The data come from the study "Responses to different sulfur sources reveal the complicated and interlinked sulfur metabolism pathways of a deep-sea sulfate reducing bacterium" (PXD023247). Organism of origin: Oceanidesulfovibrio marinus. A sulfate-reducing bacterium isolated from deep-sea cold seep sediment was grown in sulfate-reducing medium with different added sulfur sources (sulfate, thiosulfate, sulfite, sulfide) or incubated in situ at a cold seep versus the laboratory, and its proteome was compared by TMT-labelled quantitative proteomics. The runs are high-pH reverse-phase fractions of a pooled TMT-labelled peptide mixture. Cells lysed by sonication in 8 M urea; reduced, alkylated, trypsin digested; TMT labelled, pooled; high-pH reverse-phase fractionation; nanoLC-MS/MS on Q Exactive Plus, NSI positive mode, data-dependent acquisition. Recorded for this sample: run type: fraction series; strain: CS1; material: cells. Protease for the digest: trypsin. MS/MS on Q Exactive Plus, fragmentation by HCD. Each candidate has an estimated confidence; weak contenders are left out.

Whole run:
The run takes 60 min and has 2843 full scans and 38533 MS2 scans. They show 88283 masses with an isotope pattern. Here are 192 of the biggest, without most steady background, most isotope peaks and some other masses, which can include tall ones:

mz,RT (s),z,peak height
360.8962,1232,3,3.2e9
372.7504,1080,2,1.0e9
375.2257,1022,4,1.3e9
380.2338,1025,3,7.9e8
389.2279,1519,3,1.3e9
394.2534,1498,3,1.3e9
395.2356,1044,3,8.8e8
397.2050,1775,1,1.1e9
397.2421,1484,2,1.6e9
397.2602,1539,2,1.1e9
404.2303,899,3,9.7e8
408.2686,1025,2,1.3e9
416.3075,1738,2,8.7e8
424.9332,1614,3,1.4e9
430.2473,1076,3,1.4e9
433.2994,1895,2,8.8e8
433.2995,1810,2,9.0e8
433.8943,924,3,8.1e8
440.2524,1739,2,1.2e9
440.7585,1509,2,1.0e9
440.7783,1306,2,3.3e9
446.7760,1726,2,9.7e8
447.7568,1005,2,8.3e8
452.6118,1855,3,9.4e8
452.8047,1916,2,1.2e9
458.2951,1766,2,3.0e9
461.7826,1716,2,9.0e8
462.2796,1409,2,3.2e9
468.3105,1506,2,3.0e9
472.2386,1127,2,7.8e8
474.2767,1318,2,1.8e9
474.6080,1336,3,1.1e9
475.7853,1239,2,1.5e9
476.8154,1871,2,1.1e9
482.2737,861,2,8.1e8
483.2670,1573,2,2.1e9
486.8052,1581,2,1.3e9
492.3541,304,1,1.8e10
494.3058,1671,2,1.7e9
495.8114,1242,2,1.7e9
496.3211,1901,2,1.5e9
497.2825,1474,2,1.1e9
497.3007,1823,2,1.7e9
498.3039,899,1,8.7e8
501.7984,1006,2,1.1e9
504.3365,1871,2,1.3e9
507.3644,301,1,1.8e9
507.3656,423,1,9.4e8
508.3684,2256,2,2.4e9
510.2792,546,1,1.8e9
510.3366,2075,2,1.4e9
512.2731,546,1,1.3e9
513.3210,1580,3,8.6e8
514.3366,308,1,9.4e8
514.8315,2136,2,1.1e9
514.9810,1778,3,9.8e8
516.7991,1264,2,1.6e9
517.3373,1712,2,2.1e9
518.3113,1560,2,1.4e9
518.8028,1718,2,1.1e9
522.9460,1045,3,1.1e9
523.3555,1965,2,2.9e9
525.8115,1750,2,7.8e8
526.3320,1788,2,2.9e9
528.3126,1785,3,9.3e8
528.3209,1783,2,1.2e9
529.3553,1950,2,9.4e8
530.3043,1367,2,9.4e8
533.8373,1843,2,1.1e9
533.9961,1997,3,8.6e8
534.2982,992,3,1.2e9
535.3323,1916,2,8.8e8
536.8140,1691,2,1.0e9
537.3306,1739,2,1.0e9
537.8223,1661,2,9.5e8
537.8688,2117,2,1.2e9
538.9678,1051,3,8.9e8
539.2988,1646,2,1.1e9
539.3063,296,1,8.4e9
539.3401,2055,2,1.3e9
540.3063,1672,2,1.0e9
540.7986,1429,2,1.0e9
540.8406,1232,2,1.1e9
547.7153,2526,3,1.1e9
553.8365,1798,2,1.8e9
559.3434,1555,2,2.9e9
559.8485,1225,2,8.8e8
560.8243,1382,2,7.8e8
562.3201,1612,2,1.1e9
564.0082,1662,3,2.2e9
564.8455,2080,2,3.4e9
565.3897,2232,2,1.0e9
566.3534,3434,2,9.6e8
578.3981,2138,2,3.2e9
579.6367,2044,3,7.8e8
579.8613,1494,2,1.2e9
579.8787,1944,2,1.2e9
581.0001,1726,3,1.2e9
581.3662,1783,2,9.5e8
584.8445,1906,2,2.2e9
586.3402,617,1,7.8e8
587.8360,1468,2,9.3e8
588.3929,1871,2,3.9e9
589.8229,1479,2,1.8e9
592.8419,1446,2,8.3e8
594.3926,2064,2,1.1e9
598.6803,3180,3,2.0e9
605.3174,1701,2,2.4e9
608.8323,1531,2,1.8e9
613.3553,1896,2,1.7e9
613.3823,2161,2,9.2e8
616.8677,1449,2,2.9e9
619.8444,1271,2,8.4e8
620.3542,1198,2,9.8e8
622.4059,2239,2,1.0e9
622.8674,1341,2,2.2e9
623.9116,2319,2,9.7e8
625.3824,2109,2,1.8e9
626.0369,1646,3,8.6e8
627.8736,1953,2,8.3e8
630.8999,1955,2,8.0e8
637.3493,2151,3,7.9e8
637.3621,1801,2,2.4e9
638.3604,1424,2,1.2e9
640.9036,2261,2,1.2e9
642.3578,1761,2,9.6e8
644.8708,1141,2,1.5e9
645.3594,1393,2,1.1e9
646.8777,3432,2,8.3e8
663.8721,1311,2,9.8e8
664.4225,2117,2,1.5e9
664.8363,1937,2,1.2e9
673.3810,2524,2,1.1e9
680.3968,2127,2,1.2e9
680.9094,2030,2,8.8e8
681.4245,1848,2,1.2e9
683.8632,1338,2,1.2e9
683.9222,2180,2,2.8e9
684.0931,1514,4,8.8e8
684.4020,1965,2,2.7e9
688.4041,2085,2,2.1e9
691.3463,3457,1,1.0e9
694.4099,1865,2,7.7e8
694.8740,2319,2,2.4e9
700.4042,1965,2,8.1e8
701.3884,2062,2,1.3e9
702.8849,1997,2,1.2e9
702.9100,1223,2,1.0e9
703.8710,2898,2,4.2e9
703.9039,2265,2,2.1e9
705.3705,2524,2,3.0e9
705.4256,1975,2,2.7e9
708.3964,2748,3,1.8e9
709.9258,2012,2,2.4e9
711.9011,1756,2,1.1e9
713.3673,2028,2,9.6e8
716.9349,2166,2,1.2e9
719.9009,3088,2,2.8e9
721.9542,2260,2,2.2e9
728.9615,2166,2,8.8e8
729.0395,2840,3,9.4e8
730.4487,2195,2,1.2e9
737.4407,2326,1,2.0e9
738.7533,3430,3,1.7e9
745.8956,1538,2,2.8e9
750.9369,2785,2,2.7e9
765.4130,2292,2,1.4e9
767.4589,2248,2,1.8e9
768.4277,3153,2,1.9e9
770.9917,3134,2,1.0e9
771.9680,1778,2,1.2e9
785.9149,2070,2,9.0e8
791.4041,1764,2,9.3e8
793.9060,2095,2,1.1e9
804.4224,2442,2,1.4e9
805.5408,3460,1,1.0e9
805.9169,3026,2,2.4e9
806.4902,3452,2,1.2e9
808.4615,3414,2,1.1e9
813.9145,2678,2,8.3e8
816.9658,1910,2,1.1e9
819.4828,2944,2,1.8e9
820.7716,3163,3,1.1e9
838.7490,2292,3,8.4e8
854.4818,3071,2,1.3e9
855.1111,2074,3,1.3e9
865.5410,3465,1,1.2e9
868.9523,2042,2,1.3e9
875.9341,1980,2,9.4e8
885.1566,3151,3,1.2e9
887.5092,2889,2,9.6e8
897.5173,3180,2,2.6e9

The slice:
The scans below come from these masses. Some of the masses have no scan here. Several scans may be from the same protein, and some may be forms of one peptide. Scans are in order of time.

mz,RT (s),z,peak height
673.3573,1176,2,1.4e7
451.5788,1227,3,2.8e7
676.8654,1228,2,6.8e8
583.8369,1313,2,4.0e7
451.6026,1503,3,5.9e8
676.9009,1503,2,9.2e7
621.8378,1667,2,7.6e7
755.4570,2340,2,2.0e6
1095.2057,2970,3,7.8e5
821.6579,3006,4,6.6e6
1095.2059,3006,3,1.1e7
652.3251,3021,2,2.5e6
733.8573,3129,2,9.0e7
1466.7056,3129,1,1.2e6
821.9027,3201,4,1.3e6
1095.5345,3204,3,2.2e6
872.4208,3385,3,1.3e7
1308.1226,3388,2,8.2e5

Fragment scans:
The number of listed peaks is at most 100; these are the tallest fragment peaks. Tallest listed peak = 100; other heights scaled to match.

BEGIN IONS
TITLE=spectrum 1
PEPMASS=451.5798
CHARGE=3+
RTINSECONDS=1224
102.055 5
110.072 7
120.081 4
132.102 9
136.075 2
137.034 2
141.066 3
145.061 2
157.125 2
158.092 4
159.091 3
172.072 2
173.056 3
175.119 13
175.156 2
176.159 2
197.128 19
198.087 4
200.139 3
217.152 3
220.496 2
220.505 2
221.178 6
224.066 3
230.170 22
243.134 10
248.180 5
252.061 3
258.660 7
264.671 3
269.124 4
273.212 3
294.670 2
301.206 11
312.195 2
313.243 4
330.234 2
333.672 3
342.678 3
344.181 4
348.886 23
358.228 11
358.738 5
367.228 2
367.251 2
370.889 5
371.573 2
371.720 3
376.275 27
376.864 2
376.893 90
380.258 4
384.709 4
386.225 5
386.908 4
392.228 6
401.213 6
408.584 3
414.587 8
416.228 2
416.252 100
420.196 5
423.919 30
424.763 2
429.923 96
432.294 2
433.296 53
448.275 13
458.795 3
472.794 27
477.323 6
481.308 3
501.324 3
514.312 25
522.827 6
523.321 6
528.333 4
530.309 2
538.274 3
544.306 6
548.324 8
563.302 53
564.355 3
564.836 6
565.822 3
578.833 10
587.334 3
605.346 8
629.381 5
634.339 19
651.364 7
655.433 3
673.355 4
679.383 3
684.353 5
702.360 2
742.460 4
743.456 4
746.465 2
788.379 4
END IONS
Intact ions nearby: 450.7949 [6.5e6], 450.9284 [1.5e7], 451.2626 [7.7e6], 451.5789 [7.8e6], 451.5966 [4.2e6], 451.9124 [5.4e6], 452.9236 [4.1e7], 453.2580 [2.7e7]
Suggested sequence: [TMT6plex]-AFDANGDGK[TMT6plex] 99%
Peak identities: 120.081: immonium F, 217.152: y2++, 230.170: tag ion, 273.212: a1, 301.206: b1, 376.275: y1, 433.296: y2, 448.275: b2, 530.309: y3-H2O, 548.324: y3, 563.302: b3, 587.334: y4-H2O, 605.346: y4, 634.339: b4, 702.360: y5-NH3, 788.379: b6-NH3

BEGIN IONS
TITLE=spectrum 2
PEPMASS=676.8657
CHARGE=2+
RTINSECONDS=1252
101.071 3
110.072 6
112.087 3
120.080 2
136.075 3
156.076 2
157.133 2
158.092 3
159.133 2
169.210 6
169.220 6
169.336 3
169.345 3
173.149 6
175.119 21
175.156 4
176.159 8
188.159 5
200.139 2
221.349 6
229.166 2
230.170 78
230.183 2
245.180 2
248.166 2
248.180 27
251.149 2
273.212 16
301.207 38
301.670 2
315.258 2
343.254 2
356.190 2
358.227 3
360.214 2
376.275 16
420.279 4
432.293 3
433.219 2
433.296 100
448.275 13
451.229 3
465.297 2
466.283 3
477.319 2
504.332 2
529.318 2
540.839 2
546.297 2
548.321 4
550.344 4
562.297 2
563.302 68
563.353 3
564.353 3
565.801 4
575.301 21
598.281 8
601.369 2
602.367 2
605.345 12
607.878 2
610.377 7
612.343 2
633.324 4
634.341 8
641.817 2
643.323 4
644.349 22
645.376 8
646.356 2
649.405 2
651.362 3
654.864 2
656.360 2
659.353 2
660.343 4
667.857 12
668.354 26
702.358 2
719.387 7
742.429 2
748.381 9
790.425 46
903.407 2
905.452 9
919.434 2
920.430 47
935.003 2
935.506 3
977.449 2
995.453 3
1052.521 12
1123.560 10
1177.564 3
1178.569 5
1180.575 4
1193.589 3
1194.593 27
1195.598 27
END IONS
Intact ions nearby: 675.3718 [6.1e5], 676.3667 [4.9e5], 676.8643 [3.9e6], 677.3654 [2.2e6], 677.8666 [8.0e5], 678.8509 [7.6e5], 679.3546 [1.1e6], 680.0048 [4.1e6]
The same neutral mass as scan 1, at another charge and at about the same time. Recurring here: that scan's b1, b2, b3, b4, y1, y2, y3 and y4.
Suggested sequence: [TMT6plex]-AFDANGDGK[TMT6plex] 99%
Peak identities: 120.080: immonium F, 230.170: tag ion, 273.212: a1, 301.207: b1, 376.275: y1, 420.279: a2, 433.296: y2, 448.275: b2, 548.321: y3, 563.302: b3, 605.345: y4, 634.341: b4, 667.857: precursor-H2O++, 668.354: precursor-NH3++, 702.358: y5-NH3, 719.387: y5, 748.381: b5, 790.425: y6, 903.407: b7-NH3, 905.452: y7, 920.430: b7, 977.449: b8, 1052.521: y8

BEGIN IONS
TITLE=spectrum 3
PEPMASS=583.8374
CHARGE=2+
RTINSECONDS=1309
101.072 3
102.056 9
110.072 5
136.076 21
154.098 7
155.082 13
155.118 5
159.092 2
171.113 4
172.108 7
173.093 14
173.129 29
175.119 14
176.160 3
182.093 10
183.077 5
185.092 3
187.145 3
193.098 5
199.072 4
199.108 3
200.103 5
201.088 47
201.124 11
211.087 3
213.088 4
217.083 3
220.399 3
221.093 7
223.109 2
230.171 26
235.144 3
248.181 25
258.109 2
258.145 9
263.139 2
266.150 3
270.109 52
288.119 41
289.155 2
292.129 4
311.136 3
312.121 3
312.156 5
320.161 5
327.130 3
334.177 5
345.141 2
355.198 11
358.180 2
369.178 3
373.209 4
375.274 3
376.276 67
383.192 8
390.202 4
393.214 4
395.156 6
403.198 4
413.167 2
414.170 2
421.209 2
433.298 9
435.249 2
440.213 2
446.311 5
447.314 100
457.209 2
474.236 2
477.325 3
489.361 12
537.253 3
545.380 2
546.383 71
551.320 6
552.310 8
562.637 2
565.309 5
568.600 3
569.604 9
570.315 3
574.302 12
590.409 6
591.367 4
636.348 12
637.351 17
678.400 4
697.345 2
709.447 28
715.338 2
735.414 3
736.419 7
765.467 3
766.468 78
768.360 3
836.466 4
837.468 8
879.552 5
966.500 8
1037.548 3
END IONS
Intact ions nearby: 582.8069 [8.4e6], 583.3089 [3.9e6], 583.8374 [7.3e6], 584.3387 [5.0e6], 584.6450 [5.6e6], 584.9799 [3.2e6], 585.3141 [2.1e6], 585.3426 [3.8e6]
Suggested sequence: AESIGYVAK[TMT6plex] 99%
Peak identities: 102.056: immonium E, 136.076: immonium Y, 171.113: int. IG, 173.093: a2, 173.129: int. SI-CO, 183.077: b2-H2O, 193.098: int. GY-CO, 199.072: int. ES-H2O, 201.088: b2, 201.124: int. SI, 217.083: int. ES, 221.093: int. GY, 230.171: tag ion, 235.144: int. YV-CO, 258.145: int. SIG, 263.139: int. YV, 270.109: b3-H2O, 288.119: b3, 320.161: int. GYV, 334.177: int. IGY, 376.276: y1, 383.192: b4-H2O, 421.209: int. SIGY, 440.213: b5-H2O, 447.314: y2, 546.383: y3, 709.447: y4, 766.468: y5, 879.552: y6

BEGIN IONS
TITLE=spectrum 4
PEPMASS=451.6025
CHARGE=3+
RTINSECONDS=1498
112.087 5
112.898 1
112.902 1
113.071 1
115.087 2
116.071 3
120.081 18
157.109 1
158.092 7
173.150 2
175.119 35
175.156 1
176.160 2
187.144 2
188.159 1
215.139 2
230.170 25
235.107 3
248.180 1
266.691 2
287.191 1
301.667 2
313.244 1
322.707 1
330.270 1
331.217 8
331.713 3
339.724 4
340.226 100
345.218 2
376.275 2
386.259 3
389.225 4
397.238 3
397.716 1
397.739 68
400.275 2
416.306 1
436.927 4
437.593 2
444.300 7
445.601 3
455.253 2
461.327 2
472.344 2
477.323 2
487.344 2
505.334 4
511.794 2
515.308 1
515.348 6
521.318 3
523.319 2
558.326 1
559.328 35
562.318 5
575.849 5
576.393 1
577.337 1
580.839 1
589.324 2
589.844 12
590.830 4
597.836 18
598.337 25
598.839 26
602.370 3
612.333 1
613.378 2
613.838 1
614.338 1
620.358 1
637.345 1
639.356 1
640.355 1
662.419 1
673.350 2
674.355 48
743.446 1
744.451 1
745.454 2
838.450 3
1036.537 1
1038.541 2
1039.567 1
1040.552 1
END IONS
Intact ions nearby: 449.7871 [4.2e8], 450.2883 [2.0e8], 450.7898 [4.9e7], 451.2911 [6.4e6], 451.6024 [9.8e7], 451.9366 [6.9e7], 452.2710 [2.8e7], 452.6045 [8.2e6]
Suggested sequence: [TMT6plex]-TLDDFK[TMT6plex]R 99%
Peak identities: 112.087: immonium R-NH3, 120.081: immonium F, 157.109: y1-H2O, 158.092: y1-NH3, 175.119: y1, 230.170: tag ion, 266.691: y2++, 331.217: b1, 331.713: y3-NH3++, 340.226: y3++, 389.225: y4-NH3++, 397.739: y4++, 416.306: a2, 444.300: b2, 445.601: precursor-H2O+++, 455.253: y5++, 505.334: int. FK[TMT6plex], 511.794: y6++, 515.348: y2-NH3, 559.328: b3, 580.839: b6-H2O++, 589.844: b6++, 620.358: int. DFK[TMT6plex], 662.419: y3-NH3, 674.355: b4

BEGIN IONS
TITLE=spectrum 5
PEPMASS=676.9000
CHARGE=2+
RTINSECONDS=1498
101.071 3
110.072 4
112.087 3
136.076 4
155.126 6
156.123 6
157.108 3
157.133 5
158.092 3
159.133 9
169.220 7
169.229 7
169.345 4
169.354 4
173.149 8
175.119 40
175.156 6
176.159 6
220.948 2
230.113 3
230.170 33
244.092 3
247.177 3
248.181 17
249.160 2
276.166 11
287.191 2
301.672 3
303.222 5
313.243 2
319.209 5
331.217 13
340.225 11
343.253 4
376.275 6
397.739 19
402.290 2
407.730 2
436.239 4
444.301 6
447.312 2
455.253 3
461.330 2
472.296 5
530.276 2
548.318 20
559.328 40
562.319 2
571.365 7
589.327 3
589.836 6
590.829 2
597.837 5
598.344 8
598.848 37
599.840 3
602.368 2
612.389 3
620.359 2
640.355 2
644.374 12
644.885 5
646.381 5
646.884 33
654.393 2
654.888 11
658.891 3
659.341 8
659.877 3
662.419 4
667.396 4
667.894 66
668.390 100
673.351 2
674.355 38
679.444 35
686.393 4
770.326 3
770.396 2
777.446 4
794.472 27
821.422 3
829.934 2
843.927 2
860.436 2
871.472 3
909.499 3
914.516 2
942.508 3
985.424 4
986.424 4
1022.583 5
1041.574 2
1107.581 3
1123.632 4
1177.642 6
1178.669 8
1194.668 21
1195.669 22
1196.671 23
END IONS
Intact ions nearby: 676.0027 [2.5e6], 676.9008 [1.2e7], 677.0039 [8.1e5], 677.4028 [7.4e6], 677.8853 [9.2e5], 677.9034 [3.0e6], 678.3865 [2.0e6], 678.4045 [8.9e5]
Same neutral mass as scan 4, at another charge and at about the same time. The peaks in common include scan 4's b1, b2, b3, b4, y1, y4++ and y5++.
Suggested sequence: [TMT6plex]-TLDDFK[TMT6plex]R 99%
Peak identities: 112.087: immonium R-NH3, 157.108: y1-H2O, 158.092: y1-NH3, 175.119: y1, 230.170: tag ion, 303.222: a1, 331.217: b1, 397.739: y4++, 444.301: b2, 455.253: y5++, 559.328: b3, 620.359: int. DFK[TMT6plex], 662.419: y3-NH3, 667.894: precursor-H2O++, 668.390: precursor-NH3++, 674.355: b4, 679.444: y3, 777.446: y4-NH3, 794.472: y4, 821.422: b5, 909.499: y5, 1022.583: y6
Another precursor seems to contribute: [TMT6plex]-ELVDQGAVSQSEYDTR (3+, m/z 676.00): 276.166: y2, 472.296: b2, 571.365: b3, 686.393: b4, 770.326: y6, 871.472: b6, 942.508: b7, 985.424: y8, 1041.574: b8

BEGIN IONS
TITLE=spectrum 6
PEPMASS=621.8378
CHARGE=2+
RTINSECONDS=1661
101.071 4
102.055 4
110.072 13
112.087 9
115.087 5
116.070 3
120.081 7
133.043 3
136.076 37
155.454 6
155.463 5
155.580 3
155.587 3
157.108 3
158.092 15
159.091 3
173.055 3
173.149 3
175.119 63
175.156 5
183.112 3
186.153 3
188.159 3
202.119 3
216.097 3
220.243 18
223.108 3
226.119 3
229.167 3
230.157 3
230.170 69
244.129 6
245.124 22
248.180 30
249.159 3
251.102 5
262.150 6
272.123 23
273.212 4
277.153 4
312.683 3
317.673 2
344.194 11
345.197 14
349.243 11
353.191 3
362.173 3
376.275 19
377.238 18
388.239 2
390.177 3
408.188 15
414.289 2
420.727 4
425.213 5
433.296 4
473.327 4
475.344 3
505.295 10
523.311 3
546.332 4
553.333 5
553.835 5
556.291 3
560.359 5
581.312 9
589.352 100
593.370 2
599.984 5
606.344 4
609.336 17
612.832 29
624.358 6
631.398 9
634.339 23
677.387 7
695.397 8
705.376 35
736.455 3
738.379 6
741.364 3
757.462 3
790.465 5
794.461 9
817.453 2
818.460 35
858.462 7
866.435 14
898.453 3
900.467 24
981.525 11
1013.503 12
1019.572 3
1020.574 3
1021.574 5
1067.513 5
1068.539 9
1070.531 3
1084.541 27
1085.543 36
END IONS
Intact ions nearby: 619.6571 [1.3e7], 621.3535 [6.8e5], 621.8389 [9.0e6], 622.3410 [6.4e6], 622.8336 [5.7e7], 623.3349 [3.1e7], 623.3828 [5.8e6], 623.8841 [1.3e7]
Suggested sequence: [TMT6plex]-FQEAIYSR 99%
Peak identities: 101.071: immonium Q, 102.055: immonium E, 112.087: immonium R-NH3, 120.081: immonium F, 136.076: immonium Y, 157.108: y1-H2O, 158.092: y1-NH3, 175.119: y1, 230.170: tag ion, 245.124: y2-NH3, 262.150: y2, 349.243: a1, 377.238: b1, 408.188: y3-NH3, 425.213: y3, 505.295: b2, 606.344: a3, 609.336: y5, 612.832: precursor-H2O++, 634.339: b3, 705.376: b4, 738.379: y6, 790.465: a5, 818.460: b5, 866.435: y7, 981.525: b6

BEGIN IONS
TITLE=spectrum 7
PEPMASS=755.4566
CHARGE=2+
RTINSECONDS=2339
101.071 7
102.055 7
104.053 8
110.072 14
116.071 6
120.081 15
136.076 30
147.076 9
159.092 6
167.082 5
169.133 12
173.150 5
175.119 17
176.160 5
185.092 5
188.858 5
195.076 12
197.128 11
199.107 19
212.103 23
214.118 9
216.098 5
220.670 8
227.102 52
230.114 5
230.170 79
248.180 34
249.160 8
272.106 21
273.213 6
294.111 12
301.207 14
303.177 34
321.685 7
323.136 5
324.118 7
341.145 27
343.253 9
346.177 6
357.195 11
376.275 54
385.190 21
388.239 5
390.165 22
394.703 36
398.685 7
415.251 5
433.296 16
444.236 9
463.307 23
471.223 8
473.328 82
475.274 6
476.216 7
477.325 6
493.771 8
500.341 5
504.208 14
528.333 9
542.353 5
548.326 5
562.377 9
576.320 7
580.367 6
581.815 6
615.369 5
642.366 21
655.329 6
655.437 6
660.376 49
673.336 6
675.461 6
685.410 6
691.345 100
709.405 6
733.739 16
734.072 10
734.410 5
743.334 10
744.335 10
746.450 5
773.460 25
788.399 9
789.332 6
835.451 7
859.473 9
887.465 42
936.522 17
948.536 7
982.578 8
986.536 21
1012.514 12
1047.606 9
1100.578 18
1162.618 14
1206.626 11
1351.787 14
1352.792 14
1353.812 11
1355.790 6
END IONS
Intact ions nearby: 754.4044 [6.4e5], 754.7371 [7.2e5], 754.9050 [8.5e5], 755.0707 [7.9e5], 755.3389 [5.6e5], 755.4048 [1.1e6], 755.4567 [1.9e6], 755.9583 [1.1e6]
Suggested sequence: [TMT6plex]-AGGLSGYLVSK[TMT6plex] 90%
Peak identities: 136.076: immonium Y, 230.170: tag ion, 273.213: a1, 301.207: b1, 376.275: y1, 415.251: b3, 463.307: y2, 500.341: a4, 528.333: b4, 562.377: y3, 615.369: b5, 675.461: y4, 746.450: precursor-H2O++, 835.451: b7, 948.536: b8, 982.578: y7, 1047.606: b9

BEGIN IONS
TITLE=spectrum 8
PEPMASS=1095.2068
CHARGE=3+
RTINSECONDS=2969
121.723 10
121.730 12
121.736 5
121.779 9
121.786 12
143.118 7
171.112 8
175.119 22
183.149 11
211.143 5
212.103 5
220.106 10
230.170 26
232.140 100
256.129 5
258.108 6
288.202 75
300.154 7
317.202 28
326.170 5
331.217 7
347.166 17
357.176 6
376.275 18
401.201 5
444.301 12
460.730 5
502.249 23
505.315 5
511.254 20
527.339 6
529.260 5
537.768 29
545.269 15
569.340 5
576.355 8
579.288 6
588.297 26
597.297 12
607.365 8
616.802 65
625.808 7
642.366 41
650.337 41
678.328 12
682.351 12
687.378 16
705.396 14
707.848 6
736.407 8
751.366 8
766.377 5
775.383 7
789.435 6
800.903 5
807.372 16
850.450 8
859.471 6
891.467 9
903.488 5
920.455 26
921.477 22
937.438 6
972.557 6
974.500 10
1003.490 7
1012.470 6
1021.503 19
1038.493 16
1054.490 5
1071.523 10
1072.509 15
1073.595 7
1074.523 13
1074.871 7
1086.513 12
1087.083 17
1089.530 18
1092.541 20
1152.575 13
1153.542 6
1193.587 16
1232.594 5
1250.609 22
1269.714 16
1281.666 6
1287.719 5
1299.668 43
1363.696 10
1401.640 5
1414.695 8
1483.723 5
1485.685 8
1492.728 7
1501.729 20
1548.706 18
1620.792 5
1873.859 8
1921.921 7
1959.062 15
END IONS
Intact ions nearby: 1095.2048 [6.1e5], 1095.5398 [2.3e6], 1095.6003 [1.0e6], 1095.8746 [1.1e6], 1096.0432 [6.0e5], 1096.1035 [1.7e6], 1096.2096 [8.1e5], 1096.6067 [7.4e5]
Suggested sequence: [TMT6plex]-GFEDELTATGIEGAVSDPINM[Oxidation]GFVANDIR 99%
Peak identities: 175.119: y1, 230.170: tag ion, 258.108: int. EGA, 288.202: y2, 300.154: int. GIE, 326.170: int. DPI, 357.176: int. GIEG, 401.201: int. TGIE, 650.337: a4, 678.328: b4, 687.378: y6, 807.372: b5, 891.467: y8, 920.455: b6, 974.500: y9-CH4SO, 1003.490: b7-H2O, 1021.503: b7, 1038.493: y9, 1074.523: b8-H2O, 1089.530: precursor-NH3+++, 1092.541: b8, 1193.587: b9, 1232.594: b10-H2O, 1250.609: b10, 1363.696: b11, 1492.728: b12, 1620.792: b14, 1921.921: b17
Another precursor seems to contribute: [TMT6plex]-SPIDFTFDSMDEAEK[TMT6plex] (2+, m/z 1095.54): 376.275: y1, 505.315: y2, 527.339: b3, 576.355: y3, 642.366: b4, 705.396: y4, 789.435: b5, 1152.575: b8, 1401.640: y10, 1548.706: y11, 1873.859: y14

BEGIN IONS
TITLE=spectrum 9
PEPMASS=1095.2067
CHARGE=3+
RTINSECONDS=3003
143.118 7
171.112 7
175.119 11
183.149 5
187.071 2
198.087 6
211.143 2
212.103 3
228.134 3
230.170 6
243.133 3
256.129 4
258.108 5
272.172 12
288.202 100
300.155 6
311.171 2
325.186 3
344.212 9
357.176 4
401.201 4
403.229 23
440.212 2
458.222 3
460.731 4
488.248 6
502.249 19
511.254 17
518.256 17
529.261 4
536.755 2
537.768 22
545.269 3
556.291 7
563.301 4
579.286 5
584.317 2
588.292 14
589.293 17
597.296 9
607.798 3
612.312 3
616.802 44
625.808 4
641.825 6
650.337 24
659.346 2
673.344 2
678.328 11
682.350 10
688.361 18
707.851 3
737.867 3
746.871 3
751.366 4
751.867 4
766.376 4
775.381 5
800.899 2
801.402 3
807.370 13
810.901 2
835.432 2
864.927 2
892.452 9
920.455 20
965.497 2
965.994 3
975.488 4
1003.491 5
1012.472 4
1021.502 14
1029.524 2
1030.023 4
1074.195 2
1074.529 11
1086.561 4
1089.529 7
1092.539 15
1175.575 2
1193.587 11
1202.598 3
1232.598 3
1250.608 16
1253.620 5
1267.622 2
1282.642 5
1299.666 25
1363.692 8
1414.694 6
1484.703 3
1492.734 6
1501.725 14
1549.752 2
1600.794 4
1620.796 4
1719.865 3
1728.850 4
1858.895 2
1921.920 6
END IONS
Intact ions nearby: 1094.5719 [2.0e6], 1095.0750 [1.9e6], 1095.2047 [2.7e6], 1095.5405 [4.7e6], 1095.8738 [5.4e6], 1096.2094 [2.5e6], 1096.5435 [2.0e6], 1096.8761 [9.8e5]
Same precursor as scan 8. Recurring here: that scan's b9, b10, b11, b12, b14, b17, y1 and y2.
Suggested sequence: [TMT6plex]-GFEDELTATGIEGAVSDPINM[Oxidation]GFVANDIR 99%
Peak identities: 175.119: y1, 228.134: int. GAV, 230.170: tag ion, 258.108: int. EGA, 288.202: y2, 300.155: int. GIE, 325.186: int. PIN, 357.176: int. GIEG, 401.201: int. TGIE, 403.229: y3, 440.212: int. DPIN, 563.301: b3, 650.337: a4, 678.328: b4, 807.370: b5, 920.455: b6, 1003.491: b7-H2O, 1021.502: b7, 1074.529: b8-H2O, 1089.529: precursor-NH3+++, 1092.539: b8, 1175.575: b9-H2O, 1193.587: b9, 1232.598: b10-H2O, 1250.608: b10, 1363.692: b11, 1492.734: b12, 1549.752: b13, 1620.796: b14, 1719.865: b15, 1921.920: b17

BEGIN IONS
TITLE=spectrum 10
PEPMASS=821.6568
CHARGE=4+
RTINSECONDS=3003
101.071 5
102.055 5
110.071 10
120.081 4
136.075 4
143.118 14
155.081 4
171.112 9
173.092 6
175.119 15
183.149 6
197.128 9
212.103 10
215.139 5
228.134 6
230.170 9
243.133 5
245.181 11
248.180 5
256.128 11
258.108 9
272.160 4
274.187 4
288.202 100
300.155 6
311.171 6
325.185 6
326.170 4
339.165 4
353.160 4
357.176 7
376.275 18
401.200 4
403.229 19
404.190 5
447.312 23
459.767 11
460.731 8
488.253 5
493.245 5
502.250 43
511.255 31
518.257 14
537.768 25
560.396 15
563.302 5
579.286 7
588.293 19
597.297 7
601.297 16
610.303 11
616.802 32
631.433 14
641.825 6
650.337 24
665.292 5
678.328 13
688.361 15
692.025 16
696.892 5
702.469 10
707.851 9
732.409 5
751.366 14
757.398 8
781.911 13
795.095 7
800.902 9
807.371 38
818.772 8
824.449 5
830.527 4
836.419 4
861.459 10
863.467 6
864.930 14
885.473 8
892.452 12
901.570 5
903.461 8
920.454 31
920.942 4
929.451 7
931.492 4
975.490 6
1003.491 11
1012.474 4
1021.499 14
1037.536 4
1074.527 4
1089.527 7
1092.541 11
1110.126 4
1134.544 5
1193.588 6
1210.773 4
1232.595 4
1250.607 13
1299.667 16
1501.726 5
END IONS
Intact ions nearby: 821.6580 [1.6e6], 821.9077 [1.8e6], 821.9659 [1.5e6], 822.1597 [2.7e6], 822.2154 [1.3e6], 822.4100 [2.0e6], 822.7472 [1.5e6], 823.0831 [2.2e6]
Same neutral mass as scan 9, in a different charge state and at about the same time. Recurring here: scan 9's b6, b7, b8, b9, b10, y1, y2 and y3.
Suggested sequence: [TMT6plex]-GFEDELTATGIEGAVSDPINM[Oxidation]GFVANDIR 90%
Peak identities: 102.055: immonium E, 120.081: immonium F, 175.119: y1, 228.134: int. GAV, 230.170: tag ion, 258.108: int. EGA, 272.160: int. TGI, 288.202: y2, 300.155: int. GIE, 325.185: int. PIN, 326.170: int. DPI, 357.176: int. GIEG, 401.200: int. TGIE, 403.229: y3, 563.302: b3, 650.337: a4, 678.328: b4, 807.371: b5, 920.454: b6, 1003.491: b7-H2O, 1021.499: b7, 1074.527: b8-H2O, 1092.541: b8, 1134.544: y10-H2O, 1193.588: b9, 1232.595: b10-H2O, 1250.607: b10
Another precursor seems to contribute: [TMT6plex]-DK[TMT6plex]TDFVEVAFNHPDPVIAQAALAK[TMT6plex] (4+, m/z 821.72): 376.275: y1, 447.312: y2, 560.396: y3, 631.433: y4, 702.469: y5, 830.527: y6, 901.570: y7, 1210.773: y10

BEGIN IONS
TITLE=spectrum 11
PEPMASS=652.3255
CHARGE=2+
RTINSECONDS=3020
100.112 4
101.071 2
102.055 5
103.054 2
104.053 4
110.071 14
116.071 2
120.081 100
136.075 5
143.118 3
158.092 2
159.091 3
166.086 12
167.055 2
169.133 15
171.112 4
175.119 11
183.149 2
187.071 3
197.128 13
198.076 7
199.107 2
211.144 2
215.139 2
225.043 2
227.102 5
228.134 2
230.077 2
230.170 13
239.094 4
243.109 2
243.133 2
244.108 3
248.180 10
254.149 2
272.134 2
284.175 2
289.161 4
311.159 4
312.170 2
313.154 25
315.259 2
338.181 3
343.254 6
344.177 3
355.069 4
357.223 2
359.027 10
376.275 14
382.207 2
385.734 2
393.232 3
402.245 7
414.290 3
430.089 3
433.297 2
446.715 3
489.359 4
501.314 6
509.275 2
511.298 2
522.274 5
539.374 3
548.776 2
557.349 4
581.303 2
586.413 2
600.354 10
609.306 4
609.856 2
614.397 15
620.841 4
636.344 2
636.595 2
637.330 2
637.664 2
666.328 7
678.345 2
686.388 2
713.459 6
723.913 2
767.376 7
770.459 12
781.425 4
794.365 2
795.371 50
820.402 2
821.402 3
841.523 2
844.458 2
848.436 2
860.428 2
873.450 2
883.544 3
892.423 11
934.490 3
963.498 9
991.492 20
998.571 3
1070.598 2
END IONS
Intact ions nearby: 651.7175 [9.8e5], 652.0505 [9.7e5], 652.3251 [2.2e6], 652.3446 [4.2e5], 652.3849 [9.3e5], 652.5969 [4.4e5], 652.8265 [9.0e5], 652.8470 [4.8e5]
Suggested sequence: [TMT6plex]-YESGEPVFF 99%
Peak identities: 102.055: immonium E, 120.081: immonium F, 136.075: immonium Y, 166.086: y1, 169.133: int. PV-CO, 187.071: int. GE, 197.128: int. PV, 199.107: int. EP-CO, 227.102: int. EP, 230.170: tag ion, 313.154: y2, 393.232: b1, 509.275: y4, 522.274: b2, 609.306: b3, 666.328: b4, 767.376: a5, 795.371: b5, 892.423: b6, 963.498: a7, 991.492: b7

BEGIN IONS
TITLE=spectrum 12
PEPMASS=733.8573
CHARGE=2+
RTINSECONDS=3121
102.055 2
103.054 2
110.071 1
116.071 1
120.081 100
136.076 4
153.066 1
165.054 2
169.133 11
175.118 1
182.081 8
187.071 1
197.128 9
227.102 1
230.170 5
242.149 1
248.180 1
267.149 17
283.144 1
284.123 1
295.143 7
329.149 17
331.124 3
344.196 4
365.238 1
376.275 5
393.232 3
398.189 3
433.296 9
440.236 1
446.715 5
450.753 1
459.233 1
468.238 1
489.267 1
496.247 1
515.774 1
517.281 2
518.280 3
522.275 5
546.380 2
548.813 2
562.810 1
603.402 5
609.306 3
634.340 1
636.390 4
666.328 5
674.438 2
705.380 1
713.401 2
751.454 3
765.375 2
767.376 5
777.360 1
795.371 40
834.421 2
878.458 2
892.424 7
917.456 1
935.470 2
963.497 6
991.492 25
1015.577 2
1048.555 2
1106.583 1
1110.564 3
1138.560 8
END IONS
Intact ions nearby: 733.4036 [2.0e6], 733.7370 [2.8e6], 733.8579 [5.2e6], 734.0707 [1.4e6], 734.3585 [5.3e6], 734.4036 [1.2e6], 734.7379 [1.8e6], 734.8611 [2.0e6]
Compared with scan 11, the neutral mass is about 163.06 Da heavier. The peaks in common include scan 11's b1, b2, b3, b4, b5, b6 and b7. Moved by the same mass: that scan's y1 to 329.149 (y2 here).
Suggested sequence: [TMT6plex]-YESGEPVFFY 99%
Peak identities: 102.055: immonium E, 120.081: immonium F, 136.076: immonium Y, 169.133: int. PV-CO, 182.081: y1, 187.071: int. GE, 197.128: int. PV, 227.102: int. EP, 230.170: tag ion, 267.149: int. FF-CO, 284.123: int. GEP, 295.143: int. FF, 329.149: y2, 344.196: int. PVF, 365.238: a1, 393.232: b1, 522.275: b2, 609.306: b3, 666.328: b4, 767.376: a5, 777.360: b5-H2O, 795.371: b5, 892.424: b6, 963.497: a7, 991.492: b7, 1110.564: a8, 1138.560: b8

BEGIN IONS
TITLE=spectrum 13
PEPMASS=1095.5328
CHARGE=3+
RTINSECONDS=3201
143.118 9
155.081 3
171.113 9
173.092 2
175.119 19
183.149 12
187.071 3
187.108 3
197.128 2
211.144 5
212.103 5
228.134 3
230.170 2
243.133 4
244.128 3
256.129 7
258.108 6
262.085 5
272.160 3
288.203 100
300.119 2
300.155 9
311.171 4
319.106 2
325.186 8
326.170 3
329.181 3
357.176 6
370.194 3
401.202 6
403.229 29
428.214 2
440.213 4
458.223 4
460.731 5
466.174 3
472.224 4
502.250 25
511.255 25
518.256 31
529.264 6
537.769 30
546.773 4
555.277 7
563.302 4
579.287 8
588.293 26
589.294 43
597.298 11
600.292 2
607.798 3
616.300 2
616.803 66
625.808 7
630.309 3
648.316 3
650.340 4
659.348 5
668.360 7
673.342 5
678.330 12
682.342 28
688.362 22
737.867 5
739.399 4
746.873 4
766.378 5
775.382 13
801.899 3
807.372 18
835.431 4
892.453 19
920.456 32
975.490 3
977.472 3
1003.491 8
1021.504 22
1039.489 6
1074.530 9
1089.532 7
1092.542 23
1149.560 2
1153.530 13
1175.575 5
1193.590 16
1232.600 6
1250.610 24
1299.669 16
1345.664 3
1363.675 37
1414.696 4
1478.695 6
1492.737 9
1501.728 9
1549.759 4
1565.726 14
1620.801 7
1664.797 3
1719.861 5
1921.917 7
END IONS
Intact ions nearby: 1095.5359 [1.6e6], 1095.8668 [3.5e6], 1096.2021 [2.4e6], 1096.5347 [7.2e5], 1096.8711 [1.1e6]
Compared with scan 8, this peptide measures about 0.98 Da heavier. The peaks in common include that scan's b8, b9, b10, b12, b14, b17, y1 and y2. Moved by the same mass: scan 8's y6 to 688.362, y8 to 892.453, y9 to 1039.489.
Suggested sequence: [TMT6plex]-GFEDELTATGIEGAVSDPINM[Oxidation]GFVAN[Deamidated]DIR 99%
Peak identities: 143.118: int. GI-CO, 155.081: int. TA-H2O, 171.113: int. GI, 173.092: int. TA, 175.119: y1, 183.149: int. PI-CO, 187.071: int. EG, 187.108: int. VS, 211.144: int. PI, 228.134: int. IN, 230.170: tag ion, 243.133: int. EL, 258.108: int. EGA, 262.085: int. NM[Oxidation], 272.160: int. TGI, 288.203: y2, 300.119: int. SDP, 300.155: int. GIE, 319.106: int. NM[Oxidation]G, 325.186: int. PIN, 326.170: int. DPI, 357.176: int. GIEG, 401.202: int. TGIE, 403.229: y3, 440.213: int. DPIN, 466.174: int. NM[Oxidation]GF, 472.224: int. PINM[Oxidation], 518.256: y4, 563.302: b3, 589.294: y5, 650.340: y12-CH4SO++, 678.330: b4, 682.342: y12++, 688.362: y6, 807.372: b5, 835.431: y7, 892.453: y8, 920.456: b6, 975.490: y9-CH4SO, 1003.491: b7-H2O, 1021.504: b7, 1039.489: y9, 1074.530: b8-H2O, 1089.532: precursor-H2O+++, 1092.542: b8, 1153.530: y10, 1175.575: b9-H2O, 1193.590: b9, 1232.600: b10-H2O, 1250.610: b10, 1299.669: y12-CH4SO, 1414.696: y13-CH4SO, 1478.695: y13, 1492.737: b12, 1501.728: y14-CH4SO, 1549.759: b13, 1565.726: y14, 1620.801: b14, 1664.797: y15, 1719.861: b15, 1921.917: b17

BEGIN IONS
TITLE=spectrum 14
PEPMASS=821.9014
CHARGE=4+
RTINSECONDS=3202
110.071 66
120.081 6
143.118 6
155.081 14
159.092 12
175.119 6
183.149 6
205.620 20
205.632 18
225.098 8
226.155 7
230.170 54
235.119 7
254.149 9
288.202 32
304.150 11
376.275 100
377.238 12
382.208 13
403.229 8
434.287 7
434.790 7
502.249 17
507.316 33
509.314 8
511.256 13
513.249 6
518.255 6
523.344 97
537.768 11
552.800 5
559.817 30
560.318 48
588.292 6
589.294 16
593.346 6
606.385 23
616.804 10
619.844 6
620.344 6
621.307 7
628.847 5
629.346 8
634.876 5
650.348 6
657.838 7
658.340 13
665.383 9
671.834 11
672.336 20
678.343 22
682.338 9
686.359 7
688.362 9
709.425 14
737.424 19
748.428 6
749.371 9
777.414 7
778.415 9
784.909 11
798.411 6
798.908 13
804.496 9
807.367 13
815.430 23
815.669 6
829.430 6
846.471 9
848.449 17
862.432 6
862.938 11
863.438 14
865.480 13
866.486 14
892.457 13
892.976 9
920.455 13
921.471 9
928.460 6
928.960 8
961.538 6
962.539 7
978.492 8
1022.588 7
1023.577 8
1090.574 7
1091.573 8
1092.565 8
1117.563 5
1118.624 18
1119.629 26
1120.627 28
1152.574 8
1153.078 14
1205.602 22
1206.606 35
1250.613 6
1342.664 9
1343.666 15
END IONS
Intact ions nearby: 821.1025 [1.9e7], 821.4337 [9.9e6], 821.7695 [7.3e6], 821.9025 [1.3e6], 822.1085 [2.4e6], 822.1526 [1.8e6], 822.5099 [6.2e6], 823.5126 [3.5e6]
The same neutral mass as scan 13, at another charge and at about the same time. Shared peaks include that scan's y1, y2, y3, y4, y5, y6, y8 and y12++.
Suggested sequence: [TMT6plex]-GFEDELTATGIEGAVSDPINM[Oxidation]GFVAN[Deamidated]DIR 90%
Peak identities: 120.081: immonium F, 175.119: y1, 230.170: tag ion, 288.202: y2, 403.229: y3, 518.255: y4, 589.294: y5, 682.338: y12++, 688.362: y6, 807.367: b5, 892.457: y8, 920.455: b6, 1250.613: b10

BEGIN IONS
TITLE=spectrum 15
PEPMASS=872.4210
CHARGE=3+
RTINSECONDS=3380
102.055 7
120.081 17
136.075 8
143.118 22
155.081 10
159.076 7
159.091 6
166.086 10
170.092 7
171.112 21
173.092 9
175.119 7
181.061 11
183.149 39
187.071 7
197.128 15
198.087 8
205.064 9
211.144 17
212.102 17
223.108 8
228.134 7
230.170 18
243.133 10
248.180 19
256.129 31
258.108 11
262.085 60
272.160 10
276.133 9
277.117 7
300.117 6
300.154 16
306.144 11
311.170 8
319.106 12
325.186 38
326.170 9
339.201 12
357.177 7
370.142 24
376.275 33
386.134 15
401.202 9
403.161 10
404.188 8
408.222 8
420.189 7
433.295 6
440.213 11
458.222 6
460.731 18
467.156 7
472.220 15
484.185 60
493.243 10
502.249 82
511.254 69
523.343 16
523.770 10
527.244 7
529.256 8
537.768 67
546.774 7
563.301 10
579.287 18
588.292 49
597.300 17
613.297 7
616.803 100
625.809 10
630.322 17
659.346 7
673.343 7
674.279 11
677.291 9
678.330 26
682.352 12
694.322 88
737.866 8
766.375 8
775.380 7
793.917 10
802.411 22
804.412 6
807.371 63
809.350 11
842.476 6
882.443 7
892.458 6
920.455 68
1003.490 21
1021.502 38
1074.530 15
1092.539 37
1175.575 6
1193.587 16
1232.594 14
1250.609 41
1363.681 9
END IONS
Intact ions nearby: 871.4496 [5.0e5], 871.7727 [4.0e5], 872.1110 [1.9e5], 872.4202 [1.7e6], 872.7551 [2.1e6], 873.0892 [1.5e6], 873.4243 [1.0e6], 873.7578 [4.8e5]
Against scan 10, this peptide measures about 668.36 Da lighter. The peaks in common include scan 10's b3, b4, b5, b6, b7, b8, b9 and b10.
Suggested sequence: [TMT6plex]-GFEDELTATGIEGAVSDPINM[Oxidation]GF 99%
Peak identities: 102.055: immonium E, 120.081: immonium F, 166.086: y1, 223.108: y2, 228.134: int. GAV, 230.170: tag ion, 258.108: int. EGA, 272.160: int. TGI, 300.117: int. SDP, 300.154: int. GIE, 306.144: y3-CH4SO, 319.106: int. NM[Oxidation]G, 325.186: int. PIN, 326.170: int. DPI, 357.177: int. GIEG, 370.142: y3, 401.202: int. TGIE, 420.189: y4-CH4SO, 440.213: int. DPIN, 467.156: y4-NH3, 472.220: int. PINM[Oxidation], 484.185: y4, 563.301: b3, 630.322: y6-CH4SO, 677.291: y6-NH3, 678.330: b4, 694.322: y6, 807.371: b5, 809.350: y7, 892.458: a6, 920.455: b6, 1003.490: b7-H2O, 1021.502: b7, 1074.530: b8-H2O, 1092.539: b8, 1175.575: b9-H2O, 1193.587: b9, 1232.594: b10-H2O, 1250.609: b10, 1363.681: b11

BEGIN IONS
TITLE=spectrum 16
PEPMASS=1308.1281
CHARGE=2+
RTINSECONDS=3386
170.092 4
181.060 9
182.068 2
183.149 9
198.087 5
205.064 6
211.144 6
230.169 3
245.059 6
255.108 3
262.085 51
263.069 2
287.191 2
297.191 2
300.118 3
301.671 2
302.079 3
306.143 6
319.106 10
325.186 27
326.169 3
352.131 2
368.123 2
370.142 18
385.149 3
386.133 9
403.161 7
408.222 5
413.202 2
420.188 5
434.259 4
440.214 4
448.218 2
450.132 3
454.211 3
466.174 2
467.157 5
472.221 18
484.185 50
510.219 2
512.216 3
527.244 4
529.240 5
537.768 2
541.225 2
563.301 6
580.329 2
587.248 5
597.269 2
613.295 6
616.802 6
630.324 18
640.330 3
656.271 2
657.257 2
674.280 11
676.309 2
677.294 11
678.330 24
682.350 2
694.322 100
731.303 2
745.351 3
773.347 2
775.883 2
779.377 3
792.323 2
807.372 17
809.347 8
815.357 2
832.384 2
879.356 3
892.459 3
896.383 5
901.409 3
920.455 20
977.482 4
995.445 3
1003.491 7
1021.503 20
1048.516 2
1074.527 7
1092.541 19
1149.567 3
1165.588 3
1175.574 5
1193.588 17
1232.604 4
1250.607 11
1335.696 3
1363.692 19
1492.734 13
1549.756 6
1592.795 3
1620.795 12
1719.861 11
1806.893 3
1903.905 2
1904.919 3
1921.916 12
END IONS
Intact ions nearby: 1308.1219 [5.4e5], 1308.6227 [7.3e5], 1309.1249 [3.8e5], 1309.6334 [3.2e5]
Same neutral mass as scan 15, at another charge and at about the same time. The peaks in common include scan 15's b8, b9, b10, b11, y3, y4, y6 and y7.
Suggested sequence: [TMT6plex]-GFEDELTATGIEGAVSDPINM[Oxidation]GF 99%
Peak identities: 183.149: int. PI-CO, 205.064: int. M[Oxidation]G, 211.144: int. PI, 230.169: tag ion, 262.085: int. NM[Oxidation], 287.191: b1, 300.118: int. SDP, 306.143: y3-CH4SO, 319.106: int. NM[Oxidation]G, 325.186: int. PIN, 326.169: int. DPI, 352.131: y3-H2O, 370.142: y3, 413.202: int. SDPI, 420.188: y4-CH4SO, 434.259: b2, 440.214: int. DPIN, 466.174: y4-H2O, 467.157: y4-NH3, 472.221: int. PINM[Oxidation], 484.185: y4, 529.240: int. PINM[Oxidation]G, 563.301: b3, 597.269: y5, 630.324: y6-CH4SO, 677.294: y6-NH3, 678.330: b4, 694.322: y6, 745.351: y7-CH4SO, 779.377: a5, 792.323: y7-NH3, 807.372: b5, 809.347: y7, 832.384: y8-CH4SO, 879.356: y8-NH3, 892.459: a6, 896.383: y8, 920.455: b6, 995.445: y9, 1003.491: b7-H2O, 1021.503: b7, 1074.527: b8-H2O, 1092.541: b8, 1165.588: a9, 1175.574: b9-H2O, 1193.588: b9, 1232.604: b10-H2O, 1250.607: b10, 1335.696: a11, 1363.692: b11, 1492.734: b12, 1549.756: b13, 1592.795: a14, 1620.795: b14, 1719.861: b15, 1806.893: b16, 1903.905: b17-H2O, 1904.919: b17-H2O isotope, 1921.916: b17

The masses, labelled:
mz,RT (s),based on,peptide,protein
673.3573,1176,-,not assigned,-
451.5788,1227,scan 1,[TMT6plex]-AFDANGDGK[TMT6plex],proX
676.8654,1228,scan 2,[TMT6plex]-AFDANGDGK[TMT6plex],proX
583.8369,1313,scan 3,AESIGYVAK[TMT6plex],proX
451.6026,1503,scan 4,[TMT6plex]-TLDDFK[TMT6plex]R,proX
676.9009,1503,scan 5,[TMT6plex]-TLDDFK[TMT6plex]R,proX
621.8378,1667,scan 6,[TMT6plex]-FQEAIYSR,proX
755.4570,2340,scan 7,[TMT6plex]-AGGLSGYLVSK[TMT6plex],proX
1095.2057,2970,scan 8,[TMT6plex]-GFEDELTATGIEGAVSDPINM[Oxidation]GFVANDIR,proX
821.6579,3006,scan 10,[TMT6plex]-GFEDELTATGIEGAVSDPINM[Oxidation]GFVANDIR,proX
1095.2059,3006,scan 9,[TMT6plex]-GFEDELTATGIEGAVSDPINM[Oxidation]GFVANDIR,proX
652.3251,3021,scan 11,[TMT6plex]-YESGEPVFF,proX
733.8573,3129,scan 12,[TMT6plex]-YESGEPVFFY,proX
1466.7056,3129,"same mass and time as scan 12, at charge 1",[TMT6plex]-YESGEPVFFY,proX
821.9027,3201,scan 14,[TMT6plex]-GFEDELTATGIEGAVSDPINM[Oxidation]GFVAN[Deamidated]DIR,proX
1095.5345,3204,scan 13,[TMT6plex]-GFEDELTATGIEGAVSDPINM[Oxidation]GFVAN[Deamidated]DIR,proX
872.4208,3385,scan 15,[TMT6plex]-GFEDELTATGIEGAVSDPINM[Oxidation]GF,proX
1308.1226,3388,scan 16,[TMT6plex]-GFEDELTATGIEGAVSDPINM[Oxidation]GF,proX

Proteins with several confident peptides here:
- Scans 1, 2, 3, 4, 5, 6, 7, 8, 9, 10, 11, 12, 13, 14, 15 and 16: 9 peptides of Glycine betaine/L-proline ABC transporter substrate-binding protein ProX (proX, A0A6P1ZF96). These scans cover residues 46-53, 105-124, 134-140, 146-154, 201-210 and 243-271 of its 343 residues.